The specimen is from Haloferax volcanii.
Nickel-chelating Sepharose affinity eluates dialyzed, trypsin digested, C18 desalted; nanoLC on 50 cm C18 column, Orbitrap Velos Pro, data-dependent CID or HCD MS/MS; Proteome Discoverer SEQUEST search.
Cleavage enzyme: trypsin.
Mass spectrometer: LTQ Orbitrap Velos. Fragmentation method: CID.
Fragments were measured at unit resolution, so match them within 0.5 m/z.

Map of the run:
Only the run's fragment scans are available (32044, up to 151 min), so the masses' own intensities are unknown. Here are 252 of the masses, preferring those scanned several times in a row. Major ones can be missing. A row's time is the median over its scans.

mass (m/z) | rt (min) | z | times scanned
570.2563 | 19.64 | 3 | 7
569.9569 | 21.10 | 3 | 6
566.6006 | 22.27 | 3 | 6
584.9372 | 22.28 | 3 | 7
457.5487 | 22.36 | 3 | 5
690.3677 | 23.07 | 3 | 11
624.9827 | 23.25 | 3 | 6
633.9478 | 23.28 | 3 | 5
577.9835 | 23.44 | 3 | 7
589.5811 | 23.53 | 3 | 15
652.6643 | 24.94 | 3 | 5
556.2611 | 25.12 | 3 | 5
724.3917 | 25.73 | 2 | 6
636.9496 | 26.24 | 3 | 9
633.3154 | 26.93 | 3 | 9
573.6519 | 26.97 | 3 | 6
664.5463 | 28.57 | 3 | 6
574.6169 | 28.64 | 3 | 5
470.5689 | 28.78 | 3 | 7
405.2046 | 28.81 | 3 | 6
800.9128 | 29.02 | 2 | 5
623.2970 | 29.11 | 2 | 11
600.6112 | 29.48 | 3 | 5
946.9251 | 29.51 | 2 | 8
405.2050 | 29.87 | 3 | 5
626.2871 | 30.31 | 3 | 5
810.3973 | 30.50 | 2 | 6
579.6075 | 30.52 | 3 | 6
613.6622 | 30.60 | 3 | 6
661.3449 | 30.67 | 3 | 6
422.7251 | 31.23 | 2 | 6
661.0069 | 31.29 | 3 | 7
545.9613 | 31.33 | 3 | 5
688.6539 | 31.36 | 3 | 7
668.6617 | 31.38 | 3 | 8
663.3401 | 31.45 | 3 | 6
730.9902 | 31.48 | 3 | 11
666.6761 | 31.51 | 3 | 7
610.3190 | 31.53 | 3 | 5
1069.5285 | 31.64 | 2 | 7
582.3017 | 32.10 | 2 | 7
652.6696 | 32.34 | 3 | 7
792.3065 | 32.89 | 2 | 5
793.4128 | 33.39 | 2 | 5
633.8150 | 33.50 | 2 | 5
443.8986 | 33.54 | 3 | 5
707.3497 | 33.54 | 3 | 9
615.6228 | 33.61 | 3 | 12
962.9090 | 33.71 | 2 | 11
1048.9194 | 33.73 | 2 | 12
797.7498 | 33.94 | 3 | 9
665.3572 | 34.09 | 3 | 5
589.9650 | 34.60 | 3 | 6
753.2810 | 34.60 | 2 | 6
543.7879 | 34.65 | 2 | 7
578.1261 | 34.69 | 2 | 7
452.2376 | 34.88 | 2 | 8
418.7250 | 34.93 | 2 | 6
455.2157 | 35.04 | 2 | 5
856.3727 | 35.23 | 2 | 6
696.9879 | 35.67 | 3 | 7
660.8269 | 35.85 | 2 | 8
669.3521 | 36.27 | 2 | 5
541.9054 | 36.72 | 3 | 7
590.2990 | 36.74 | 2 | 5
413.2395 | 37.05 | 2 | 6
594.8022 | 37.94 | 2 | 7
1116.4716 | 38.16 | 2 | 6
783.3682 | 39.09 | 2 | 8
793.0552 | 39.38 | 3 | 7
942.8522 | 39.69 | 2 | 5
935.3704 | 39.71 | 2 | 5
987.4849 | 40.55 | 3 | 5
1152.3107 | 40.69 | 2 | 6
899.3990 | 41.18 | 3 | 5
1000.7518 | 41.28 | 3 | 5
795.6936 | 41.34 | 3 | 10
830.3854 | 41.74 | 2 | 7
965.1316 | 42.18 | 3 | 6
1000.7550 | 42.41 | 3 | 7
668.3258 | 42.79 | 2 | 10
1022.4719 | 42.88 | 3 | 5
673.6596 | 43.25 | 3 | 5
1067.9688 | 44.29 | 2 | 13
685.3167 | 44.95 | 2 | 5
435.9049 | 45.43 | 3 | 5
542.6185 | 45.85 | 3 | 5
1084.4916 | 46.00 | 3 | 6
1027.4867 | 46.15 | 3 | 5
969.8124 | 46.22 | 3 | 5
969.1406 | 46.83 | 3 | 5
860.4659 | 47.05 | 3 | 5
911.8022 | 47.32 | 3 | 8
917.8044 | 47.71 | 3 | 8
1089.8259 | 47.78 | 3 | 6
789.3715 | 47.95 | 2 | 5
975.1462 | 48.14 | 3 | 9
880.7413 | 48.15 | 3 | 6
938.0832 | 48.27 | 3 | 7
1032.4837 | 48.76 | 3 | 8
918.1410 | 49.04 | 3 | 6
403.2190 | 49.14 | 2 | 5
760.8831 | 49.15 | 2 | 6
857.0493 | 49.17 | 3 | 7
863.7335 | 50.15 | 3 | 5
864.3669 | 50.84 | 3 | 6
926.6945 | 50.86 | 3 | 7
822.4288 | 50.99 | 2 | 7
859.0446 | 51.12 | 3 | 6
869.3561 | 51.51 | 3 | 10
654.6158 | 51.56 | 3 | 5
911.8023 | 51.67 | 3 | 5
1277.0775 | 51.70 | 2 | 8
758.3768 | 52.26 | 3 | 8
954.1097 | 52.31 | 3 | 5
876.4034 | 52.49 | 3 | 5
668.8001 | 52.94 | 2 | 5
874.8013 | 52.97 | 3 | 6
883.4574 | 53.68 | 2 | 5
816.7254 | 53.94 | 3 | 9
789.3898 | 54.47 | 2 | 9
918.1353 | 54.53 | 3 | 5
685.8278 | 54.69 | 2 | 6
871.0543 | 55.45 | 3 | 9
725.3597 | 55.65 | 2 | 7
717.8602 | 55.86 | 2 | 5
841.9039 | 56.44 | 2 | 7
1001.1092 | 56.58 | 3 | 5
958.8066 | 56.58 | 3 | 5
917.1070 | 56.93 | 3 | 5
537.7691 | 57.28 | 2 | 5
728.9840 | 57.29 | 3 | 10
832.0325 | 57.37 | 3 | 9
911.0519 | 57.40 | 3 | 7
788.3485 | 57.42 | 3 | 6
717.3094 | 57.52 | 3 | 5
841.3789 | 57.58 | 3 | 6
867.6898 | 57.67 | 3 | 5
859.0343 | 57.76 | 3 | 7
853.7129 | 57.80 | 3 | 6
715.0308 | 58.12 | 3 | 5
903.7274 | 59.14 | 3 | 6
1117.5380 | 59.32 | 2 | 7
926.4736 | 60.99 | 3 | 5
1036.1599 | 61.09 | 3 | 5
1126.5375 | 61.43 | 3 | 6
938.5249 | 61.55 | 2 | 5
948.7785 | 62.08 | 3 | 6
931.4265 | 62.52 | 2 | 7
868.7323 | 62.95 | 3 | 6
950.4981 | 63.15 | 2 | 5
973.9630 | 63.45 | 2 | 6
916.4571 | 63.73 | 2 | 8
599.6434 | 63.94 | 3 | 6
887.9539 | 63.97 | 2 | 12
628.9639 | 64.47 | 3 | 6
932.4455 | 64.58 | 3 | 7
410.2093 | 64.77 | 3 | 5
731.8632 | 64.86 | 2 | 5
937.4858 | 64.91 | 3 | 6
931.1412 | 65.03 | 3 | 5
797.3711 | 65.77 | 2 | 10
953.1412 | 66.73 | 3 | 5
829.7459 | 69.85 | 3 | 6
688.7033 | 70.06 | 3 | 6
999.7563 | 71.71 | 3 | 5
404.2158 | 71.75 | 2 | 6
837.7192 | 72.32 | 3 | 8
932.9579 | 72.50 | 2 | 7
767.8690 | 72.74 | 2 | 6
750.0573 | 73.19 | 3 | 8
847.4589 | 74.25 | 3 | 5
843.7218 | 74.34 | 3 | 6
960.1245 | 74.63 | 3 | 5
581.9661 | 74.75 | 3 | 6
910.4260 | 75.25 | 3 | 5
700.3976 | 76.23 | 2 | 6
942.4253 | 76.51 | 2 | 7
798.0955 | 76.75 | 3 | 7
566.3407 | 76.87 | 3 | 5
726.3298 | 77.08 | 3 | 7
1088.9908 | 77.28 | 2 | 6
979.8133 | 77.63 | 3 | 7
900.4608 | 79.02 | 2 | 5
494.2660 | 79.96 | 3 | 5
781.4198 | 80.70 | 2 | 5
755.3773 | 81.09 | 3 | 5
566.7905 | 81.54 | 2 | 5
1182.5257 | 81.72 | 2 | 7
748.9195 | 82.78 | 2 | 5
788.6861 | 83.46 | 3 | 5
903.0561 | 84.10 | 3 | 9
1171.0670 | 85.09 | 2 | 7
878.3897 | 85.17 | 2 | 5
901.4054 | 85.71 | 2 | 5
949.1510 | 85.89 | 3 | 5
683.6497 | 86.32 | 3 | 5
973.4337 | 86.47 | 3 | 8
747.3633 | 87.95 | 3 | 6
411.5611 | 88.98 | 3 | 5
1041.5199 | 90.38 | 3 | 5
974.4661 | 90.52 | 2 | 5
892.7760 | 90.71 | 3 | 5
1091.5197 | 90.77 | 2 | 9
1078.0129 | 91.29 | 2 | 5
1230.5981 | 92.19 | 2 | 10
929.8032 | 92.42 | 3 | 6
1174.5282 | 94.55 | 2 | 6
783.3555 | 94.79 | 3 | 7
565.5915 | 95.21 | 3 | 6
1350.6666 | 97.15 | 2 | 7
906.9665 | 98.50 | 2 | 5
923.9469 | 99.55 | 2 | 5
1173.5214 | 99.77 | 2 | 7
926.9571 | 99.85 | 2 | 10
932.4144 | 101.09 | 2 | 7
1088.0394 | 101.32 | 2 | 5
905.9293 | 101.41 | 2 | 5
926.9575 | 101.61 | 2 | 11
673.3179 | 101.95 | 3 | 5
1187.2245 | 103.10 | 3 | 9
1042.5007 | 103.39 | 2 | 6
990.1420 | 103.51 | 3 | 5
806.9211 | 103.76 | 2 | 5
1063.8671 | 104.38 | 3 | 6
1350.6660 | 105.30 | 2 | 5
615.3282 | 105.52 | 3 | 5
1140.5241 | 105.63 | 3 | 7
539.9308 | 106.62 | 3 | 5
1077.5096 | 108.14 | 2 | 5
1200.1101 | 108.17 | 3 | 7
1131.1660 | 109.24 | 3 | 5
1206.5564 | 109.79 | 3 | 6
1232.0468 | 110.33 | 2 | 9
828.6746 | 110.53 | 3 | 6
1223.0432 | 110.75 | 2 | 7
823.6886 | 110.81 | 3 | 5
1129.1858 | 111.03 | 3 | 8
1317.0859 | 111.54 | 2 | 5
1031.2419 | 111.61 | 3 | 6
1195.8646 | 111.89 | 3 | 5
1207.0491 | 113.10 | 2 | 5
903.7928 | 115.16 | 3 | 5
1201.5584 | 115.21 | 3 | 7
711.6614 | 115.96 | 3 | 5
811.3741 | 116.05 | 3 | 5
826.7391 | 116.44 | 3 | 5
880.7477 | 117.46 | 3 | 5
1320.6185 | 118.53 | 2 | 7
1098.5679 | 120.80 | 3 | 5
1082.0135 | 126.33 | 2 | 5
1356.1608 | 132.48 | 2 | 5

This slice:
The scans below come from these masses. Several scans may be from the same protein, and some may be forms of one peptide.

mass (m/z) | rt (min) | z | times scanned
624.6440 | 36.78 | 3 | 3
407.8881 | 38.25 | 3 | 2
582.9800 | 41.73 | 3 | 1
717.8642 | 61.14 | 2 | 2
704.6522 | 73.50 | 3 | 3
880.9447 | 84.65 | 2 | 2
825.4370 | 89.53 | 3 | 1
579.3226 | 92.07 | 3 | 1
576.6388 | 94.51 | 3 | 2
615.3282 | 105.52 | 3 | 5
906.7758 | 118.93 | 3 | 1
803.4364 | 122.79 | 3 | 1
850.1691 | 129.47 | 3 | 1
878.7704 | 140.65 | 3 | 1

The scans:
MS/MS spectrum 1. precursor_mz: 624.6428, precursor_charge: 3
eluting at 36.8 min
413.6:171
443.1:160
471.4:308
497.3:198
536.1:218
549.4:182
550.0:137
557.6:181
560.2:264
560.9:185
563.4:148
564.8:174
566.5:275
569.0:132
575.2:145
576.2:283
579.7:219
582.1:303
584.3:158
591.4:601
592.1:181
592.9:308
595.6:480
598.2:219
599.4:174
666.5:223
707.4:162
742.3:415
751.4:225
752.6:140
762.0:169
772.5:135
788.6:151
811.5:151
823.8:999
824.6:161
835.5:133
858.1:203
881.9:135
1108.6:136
Best match: ILYAMHQAGVTSNSSHR (very likely)
Ion assignments: 471.4 y13+++, 549.4 y15+++, 584.3 b11-H2O++, 592.1 b5+, 742.3 y14++, 788.6 y7+, 823.8 y15++

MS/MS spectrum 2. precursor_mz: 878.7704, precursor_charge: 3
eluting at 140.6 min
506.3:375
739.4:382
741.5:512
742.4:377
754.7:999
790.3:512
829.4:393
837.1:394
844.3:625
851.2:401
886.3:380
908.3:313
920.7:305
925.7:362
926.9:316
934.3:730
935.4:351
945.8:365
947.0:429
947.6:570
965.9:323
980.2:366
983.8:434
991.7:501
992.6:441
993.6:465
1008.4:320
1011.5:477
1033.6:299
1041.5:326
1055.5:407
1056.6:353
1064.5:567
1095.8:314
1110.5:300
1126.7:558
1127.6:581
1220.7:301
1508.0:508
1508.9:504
Best match: IRQEDVWQAPFDDVDSLLSMLR at M+1 (toss-up) or IRQ[+0.9840]EDVWQAPFDDVDSLLSMLR (long shot) or IRQEDVWQ[+0.9840]APFDDVDSLLSMLR (long shot)
Ion assignments, assuming the first: 506.3 y4+, 741.5 b6+, 754.7 y13++, 790.3 y14++, 908.3 b15++, 947.0 y16++, 1008.4 b17++, 1033.6 y9+, 1055.5 b8+, 1064.5 b18++, 1126.7 b9+, 1508.0 y13+, 1508.9 y13+ iso1

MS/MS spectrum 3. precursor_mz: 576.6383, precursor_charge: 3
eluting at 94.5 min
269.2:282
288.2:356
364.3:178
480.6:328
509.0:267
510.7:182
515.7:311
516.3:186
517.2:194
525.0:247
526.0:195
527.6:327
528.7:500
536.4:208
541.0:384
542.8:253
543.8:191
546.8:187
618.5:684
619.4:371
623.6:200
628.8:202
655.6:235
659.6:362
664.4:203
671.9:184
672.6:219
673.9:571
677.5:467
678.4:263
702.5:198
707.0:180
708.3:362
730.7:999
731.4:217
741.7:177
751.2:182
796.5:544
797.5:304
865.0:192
Best match: HMLAAMNPGKIFEIR (very likely)
Ion assignments: 269.2 b2+, 288.2 y2+, 364.3 b3-H2O+, 480.6 y8++, 673.9 y12++, 677.5 y5+, 678.4 y5+ iso1, 730.7 y13++

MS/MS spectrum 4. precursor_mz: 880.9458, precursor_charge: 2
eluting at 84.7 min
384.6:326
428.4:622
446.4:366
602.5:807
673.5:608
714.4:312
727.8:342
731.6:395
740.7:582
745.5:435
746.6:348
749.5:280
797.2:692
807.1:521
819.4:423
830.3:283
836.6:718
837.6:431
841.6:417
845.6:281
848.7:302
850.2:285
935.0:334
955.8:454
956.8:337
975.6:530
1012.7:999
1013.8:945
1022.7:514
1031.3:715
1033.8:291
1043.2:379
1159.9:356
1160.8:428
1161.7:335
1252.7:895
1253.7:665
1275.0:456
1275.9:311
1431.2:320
Best match: ISNATDFGPLSETPGVR (very likely)
Ion assignments: 428.4 y4+, 602.5 b6+, 731.6 b7-H2O+, 745.5 y7+, 749.5 b7+, 955.8 y9+, 956.8 y9+ iso1, 1012.7 y10+, 1159.9 y11+, 1275.0 y12+, 1275.9 y12+ iso1

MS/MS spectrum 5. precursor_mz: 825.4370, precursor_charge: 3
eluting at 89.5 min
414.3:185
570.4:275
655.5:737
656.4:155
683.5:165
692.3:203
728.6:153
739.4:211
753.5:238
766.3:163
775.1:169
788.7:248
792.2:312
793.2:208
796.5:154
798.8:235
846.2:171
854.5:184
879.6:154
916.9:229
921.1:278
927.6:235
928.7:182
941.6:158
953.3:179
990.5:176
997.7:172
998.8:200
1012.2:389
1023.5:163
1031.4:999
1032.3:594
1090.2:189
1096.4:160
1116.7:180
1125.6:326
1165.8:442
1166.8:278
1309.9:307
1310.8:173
Best match: TGDRVVVVNGPAPADVDEIRPGLAG (very likely)
Ion assignments: 414.3 y5+, 570.4 y6+, 655.5 y13++, 683.5 y7+, 739.4 y15++ or b22+++, 792.2 y24+++, 927.6 y9+, 953.3 b19++, 997.7 b10+, 1023.5 y21++, 1031.4 b20++, 1165.8 b12+, 1166.8 b12+ iso1, 1309.9 y13+, 1310.8 y13+ iso1

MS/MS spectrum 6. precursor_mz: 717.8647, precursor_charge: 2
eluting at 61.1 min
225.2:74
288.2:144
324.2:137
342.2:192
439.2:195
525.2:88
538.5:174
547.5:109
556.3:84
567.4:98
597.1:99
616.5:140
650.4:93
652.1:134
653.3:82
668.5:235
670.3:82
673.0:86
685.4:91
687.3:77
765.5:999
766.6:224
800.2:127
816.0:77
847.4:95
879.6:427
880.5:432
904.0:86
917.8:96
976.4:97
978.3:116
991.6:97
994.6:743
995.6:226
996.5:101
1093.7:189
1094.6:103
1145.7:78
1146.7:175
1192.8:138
Best match: EIVVDNPTQYTR (near certain)
Ion assignments: 225.2 b2-H2O+, 342.2 b3+, 439.2 y3+, 538.5 y9-H2O++ or b5-H2O+, 547.5 y9++, 556.3 b5+, 567.4 y4+, 597.1 y10++, 650.4 y5-H2O+, 668.5 y5+, 670.3 b6+, 765.5 y6+, 766.6 y6+ iso1, 879.6 y7+, 994.6 y8+, 995.6 y8+ iso1, 1093.7 y9+, 1094.6 y9+ iso1, 1192.8 y10+

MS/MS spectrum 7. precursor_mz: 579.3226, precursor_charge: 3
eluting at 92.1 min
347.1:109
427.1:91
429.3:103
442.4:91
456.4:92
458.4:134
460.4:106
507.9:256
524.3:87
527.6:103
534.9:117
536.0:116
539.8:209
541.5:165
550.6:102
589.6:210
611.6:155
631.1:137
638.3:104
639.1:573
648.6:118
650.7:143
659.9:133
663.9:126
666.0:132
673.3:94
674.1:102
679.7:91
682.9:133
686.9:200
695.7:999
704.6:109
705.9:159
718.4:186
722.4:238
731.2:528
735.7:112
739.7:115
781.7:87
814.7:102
Best match: TMRPTGSALVYVLATR (near certain)
Ion assignments: 347.1 y3+, 458.4 b9++, 460.4 y4+, 507.9 b10++, 589.6 b11++, 639.1 b12++, 695.7 b13++, 722.4 y6+, 731.2 b14++ or b7+, 781.7 b15++

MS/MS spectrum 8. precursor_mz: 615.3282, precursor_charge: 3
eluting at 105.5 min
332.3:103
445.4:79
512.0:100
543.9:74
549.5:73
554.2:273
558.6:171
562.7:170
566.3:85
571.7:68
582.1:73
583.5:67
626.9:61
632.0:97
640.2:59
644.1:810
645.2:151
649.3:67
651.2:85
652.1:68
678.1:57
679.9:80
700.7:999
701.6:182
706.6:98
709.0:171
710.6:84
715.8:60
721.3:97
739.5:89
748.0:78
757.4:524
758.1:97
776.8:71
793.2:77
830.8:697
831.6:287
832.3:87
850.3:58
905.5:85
Best match: ALFILYENDLASYRR (near certain)
Ion assignments: 332.3 b3+, 445.4 b4+, 558.6 b5+, 562.7 y9++, 644.1 y10++, 700.7 y11++, 757.4 y12++ or b13++, 830.8 y13++

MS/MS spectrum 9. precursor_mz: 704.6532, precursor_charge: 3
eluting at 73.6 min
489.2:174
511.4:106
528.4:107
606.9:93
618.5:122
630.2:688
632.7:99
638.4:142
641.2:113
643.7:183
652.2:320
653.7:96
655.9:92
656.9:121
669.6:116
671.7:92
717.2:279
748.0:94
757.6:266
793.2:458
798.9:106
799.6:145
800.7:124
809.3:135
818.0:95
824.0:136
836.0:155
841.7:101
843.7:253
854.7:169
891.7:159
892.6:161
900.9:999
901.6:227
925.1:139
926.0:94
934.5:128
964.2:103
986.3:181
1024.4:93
Best match: AAGLNTASDYYATHWEDAR (very likely)
Ion assignments: 528.4 b6+, 757.6 y12++, 793.2 y13++, 843.7 y14++

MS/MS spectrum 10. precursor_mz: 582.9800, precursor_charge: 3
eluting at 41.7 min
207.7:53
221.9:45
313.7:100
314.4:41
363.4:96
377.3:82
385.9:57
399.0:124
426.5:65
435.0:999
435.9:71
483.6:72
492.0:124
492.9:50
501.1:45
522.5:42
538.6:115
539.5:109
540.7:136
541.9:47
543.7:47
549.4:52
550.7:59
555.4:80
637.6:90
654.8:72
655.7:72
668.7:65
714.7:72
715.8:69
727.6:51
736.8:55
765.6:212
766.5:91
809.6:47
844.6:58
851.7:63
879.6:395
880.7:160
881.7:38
Best match: RREIVVDNPTQYTR (near certain)
Ion assignments: 221.9 b3++, 377.3 b6++, 435.0 b7++, 492.0 b8++, 538.6 y9-H2O++ or b4-NH3+, 540.7 b9++, 549.4 y4-H2O+, 555.4 b4+, 637.6 b5-NH3+, 765.6 y6+, 766.5 y6+ iso1, 879.6 y7+, 880.7 y7+ iso1

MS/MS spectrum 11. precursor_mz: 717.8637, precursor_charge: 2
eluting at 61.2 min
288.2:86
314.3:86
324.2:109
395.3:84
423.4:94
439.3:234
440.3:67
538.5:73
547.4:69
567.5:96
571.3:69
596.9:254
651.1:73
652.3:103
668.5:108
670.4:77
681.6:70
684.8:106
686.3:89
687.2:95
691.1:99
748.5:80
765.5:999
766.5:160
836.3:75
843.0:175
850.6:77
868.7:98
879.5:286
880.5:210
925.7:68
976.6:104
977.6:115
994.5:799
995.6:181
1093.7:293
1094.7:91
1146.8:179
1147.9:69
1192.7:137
Same precursor as scan 6 and at about the same time. Recurring here: scan 6's y5+, y6+, y7+, y8+, y9+, y9++, y10+ and y10++.
Best match: EIVVDNPTQYTR (near certain)
Ion assignments: 314.3 a3+, 324.2 b3-H2O+, 423.4 b4-H2O+, 439.3 y3+, 547.4 y9++, 567.5 y4+, 596.9 y10++, 668.5 y5+, 670.4 b6+, 748.5 y6-NH3+, 765.5 y6+, 766.5 y6+ iso1, 850.6 b8-H2O+, 868.7 b8+, 879.5 y7+, 976.6 y8-H2O+, 994.5 y8+, 995.6 y8+ iso1, 1093.7 y9+, 1094.7 y9+ iso1, 1192.7 y10+

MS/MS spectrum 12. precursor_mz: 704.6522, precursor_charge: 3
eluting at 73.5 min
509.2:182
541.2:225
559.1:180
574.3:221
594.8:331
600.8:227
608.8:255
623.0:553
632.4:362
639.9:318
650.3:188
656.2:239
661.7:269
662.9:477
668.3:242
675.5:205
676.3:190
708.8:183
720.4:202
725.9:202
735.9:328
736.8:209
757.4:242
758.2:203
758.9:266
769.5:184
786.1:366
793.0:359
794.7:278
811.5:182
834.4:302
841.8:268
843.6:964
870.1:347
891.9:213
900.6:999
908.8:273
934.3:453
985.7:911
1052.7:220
The same precursor as scan 9 and at about the same time. Recurring here: scan 9's y12++, y13++ and y14++.
Best match: AAGLNTASDYYATHWEDAR (near certain)
Ion assignments: 600.8 y15+++, 650.3 b13++, 656.2 y10++, 668.3 b8-H2O+, 757.4 y12++, 793.0 y13++, 843.6 y14++, 900.6 y15++, 934.3 b17++, 985.7 y17++ or y8+

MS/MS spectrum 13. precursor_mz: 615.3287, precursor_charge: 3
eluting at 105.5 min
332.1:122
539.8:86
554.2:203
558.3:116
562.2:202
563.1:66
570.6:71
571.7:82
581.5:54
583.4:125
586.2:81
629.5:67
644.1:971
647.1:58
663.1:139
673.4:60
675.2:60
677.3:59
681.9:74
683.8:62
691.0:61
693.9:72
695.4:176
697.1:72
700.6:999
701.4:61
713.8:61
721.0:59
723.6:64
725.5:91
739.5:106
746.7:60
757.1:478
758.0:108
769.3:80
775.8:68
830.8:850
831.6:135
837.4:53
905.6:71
Same precursor as scan 8 and at about the same time. Shared peaks include scan 8's b3+, b5+, y9++, y10++, y11++ and y13++.
Best match: ALFILYENDLASYRR (very likely)
Ion assignments: 332.1 b3+, 554.2 y13+++, 558.3 b5+, 562.2 y9++, 581.5 y4+, 644.1 y10++, 700.6 y11++, 757.1 y12++, 830.8 y13++

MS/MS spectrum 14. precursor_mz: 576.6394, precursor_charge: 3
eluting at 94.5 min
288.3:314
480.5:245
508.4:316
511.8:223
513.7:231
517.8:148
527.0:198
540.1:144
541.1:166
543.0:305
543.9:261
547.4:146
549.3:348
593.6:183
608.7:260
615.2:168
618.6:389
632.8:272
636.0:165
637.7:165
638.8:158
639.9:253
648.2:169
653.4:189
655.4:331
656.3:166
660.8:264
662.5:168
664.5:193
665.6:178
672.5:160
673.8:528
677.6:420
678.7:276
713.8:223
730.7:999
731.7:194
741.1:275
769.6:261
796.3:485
Same precursor as scan 3 and at about the same time. Recurring here: scan 3's y2+, y5+, y8++, y12++ and y13++.
Best match: HMLAAMNPGKIFEIR (near certain)
Ion assignments: 288.3 y2+, 480.5 y8++, 547.4 y4-NH3+, 655.4 b6+, 656.3 b6+ iso1, 673.8 y12++, 677.6 y5+, 730.7 y13++, 769.6 b7+, 796.3 y14++

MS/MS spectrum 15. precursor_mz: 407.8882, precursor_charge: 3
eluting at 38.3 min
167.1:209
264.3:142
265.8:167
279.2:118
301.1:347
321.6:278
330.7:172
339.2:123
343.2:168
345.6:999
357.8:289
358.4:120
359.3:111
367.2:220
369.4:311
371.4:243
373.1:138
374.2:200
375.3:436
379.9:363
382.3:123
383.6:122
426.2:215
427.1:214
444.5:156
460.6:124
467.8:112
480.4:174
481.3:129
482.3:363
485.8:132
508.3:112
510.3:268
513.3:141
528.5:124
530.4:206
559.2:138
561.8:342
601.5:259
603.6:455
Best match: [-17.0265]-QMQHLAGKGIR (near certain)
Ion assignments: 265.8 y5++, 301.1 y6++, 343.2 a3+, 345.6 y3+, 357.8 y7++, 371.4 b3+ or y10+++, 375.3 b7++, 467.8 b9++, 508.3 b4+, 530.4 y5+, 601.5 y6+

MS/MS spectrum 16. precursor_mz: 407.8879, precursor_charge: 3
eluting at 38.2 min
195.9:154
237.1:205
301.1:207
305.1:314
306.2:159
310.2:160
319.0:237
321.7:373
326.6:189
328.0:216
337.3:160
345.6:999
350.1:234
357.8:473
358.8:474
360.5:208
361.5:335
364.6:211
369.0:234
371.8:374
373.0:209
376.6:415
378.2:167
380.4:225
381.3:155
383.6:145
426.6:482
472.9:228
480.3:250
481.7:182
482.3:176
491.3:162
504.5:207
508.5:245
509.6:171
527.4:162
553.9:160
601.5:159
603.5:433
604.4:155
Same precursor as scan 15 and at about the same time. Shared peaks include scan 15's b4+, y3+ and y7++.
Best match: [-17.0265]-QMQHLAGKGIR (likely)
Ion assignments: 345.6 y3+, 357.8 y7++, 426.6 y8++, 508.5 b4+

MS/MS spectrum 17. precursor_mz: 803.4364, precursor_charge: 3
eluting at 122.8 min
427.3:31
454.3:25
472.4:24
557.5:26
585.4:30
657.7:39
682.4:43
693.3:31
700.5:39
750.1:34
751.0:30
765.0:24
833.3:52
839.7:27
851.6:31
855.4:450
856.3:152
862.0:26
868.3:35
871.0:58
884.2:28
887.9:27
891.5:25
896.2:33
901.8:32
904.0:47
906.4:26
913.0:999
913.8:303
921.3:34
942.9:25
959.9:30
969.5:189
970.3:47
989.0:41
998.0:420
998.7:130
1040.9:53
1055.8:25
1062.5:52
Best match: IGDEGIDLPNAGLAIVASGLGGSRR (very likely)
Ion assignments: 472.4 b5+, 585.4 b6+, 682.4 b7-H2O+, 700.5 b7+, 750.1 y16++, 855.4 y18++, 913.0 y19++, 969.5 y20++, 998.0 y21++

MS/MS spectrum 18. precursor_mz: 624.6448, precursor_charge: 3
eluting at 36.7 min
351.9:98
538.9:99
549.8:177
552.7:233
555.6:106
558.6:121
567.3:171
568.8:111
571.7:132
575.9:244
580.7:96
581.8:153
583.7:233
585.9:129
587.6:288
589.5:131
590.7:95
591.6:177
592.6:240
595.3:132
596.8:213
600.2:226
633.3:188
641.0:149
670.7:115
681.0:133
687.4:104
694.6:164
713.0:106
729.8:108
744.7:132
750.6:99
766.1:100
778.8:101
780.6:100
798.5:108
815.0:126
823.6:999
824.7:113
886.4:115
Best match: ILYAMHQAGVTSNSSHR (very likely)
Ion assignments: 600.2 y5+, 641.0 y12++, 687.4 y6+, 823.6 y15++

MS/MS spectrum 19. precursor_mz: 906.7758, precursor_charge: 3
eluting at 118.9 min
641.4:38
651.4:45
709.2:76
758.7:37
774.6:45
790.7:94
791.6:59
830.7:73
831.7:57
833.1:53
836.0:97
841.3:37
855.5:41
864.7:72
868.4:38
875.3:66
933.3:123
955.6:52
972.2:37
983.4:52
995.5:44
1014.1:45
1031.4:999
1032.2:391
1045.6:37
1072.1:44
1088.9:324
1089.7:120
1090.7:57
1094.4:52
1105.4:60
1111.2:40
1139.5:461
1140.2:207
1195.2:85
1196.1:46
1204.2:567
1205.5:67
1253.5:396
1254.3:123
Best match: VNVETDPVVWYPTEWGDLASRER (very likely)
Ion assignments: 641.4 b6-NH3+, 790.7 y13++, 836.0 y21+++, 933.3 y15++, 1031.4 y17++, 1088.9 y18++, 1139.5 b10+ or y19++, 1253.5 y21++

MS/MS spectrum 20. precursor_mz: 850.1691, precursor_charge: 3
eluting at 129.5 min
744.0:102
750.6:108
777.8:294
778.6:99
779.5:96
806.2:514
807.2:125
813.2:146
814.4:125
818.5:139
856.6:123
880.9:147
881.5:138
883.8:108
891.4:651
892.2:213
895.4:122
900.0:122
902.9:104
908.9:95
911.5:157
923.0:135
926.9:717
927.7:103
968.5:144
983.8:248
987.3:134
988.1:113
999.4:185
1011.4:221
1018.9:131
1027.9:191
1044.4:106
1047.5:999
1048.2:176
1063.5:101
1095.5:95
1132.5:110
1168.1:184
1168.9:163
Best match: TIAGIGALAAVGGETLILVPSRELAR (likely)
Ion assignments: 777.8 y14++, 806.2 y15++, 891.4 y17++, 926.9 y18++, 1018.9 y20++, 1047.5 y21++, 1132.5 y23++

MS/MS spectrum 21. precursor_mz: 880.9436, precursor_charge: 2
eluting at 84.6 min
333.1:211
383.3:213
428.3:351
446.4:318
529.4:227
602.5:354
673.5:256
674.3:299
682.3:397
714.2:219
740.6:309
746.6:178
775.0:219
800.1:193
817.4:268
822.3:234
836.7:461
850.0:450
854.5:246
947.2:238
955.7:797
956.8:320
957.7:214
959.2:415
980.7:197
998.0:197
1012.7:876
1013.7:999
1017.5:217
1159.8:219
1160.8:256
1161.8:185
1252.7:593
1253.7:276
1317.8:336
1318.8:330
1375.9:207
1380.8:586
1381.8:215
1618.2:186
Same precursor as scan 4 and at about the same time. Recurring here: scan 4's b6+, y4+, y9+, y10+ and y11+.
Best match: ISNATDFGPLSETPGVR (very likely)
Ion assignments: 428.3 y4+, 529.4 y5+, 602.5 b6+, 955.7 y9+, 956.8 y9+ iso1, 1012.7 y10+, 1159.8 y11+, 1375.9 y13+

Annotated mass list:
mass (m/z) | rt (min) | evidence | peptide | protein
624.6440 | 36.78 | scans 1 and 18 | ILYAMHQAGVTSNSSHR | gyrA
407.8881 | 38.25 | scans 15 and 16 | [-17.0265]-QMQHLAGKGIR | rad25
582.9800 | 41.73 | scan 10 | RREIVVDNPTQYTR | rad25
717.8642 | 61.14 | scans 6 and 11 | EIVVDNPTQYTR | rad25
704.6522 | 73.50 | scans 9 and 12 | AAGLNTASDYYATHWEDAR | cobQ
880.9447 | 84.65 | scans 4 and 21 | ISNATDFGPLSETPGVR | cobQ
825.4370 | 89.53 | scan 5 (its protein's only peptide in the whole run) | TGDRVVVVNGPAPADVDEIRPGLAG | Hvo_1808 family surface protein (A0A8T5C4V9) (rests on one peptide)
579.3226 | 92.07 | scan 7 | TMRPTGSALVYVLATR | rad25
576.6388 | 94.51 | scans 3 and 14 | HMLAAMNPGKIFEIR | rad25
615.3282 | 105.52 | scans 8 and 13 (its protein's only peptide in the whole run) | ALFILYENDLASYRR | tfe (rests on one peptide)
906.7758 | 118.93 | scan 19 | VNVETDPVVWYPTEWGDLASRER | rad25
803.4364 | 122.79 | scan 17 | IGDEGIDLPNAGLAIVASGLGGSRR | rad25
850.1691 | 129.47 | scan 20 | TIAGIGALAAVGGETLILVPSRELAR (uncertain) | rad25, if the peptide is right
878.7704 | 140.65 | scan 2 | IRQEDVWQAPFDDVDSLLSMLR at M+1 (modification uncertain) | rad25

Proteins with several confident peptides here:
- Scans 2, 3, 6, 7, 10, 11, 14, 15, 17 and 19: 8 peptides of Putative DNA 3'-5' helicase Rad25 (rad25, A0A6C0UW51). These scans cover residues 106-128, 135-148, 175-196, 503-517, 579-603, 612-627 and 638-648 of its 695 residues. Scans 16 and 20 may belong here too.
- Scans 4, 9, 12 and 21: 2 peptides of Probable cobyric acid synthase (cobQ, A0A8T5D1V9). These scans cover residues 101-119 and 277-293 of its 512 residues.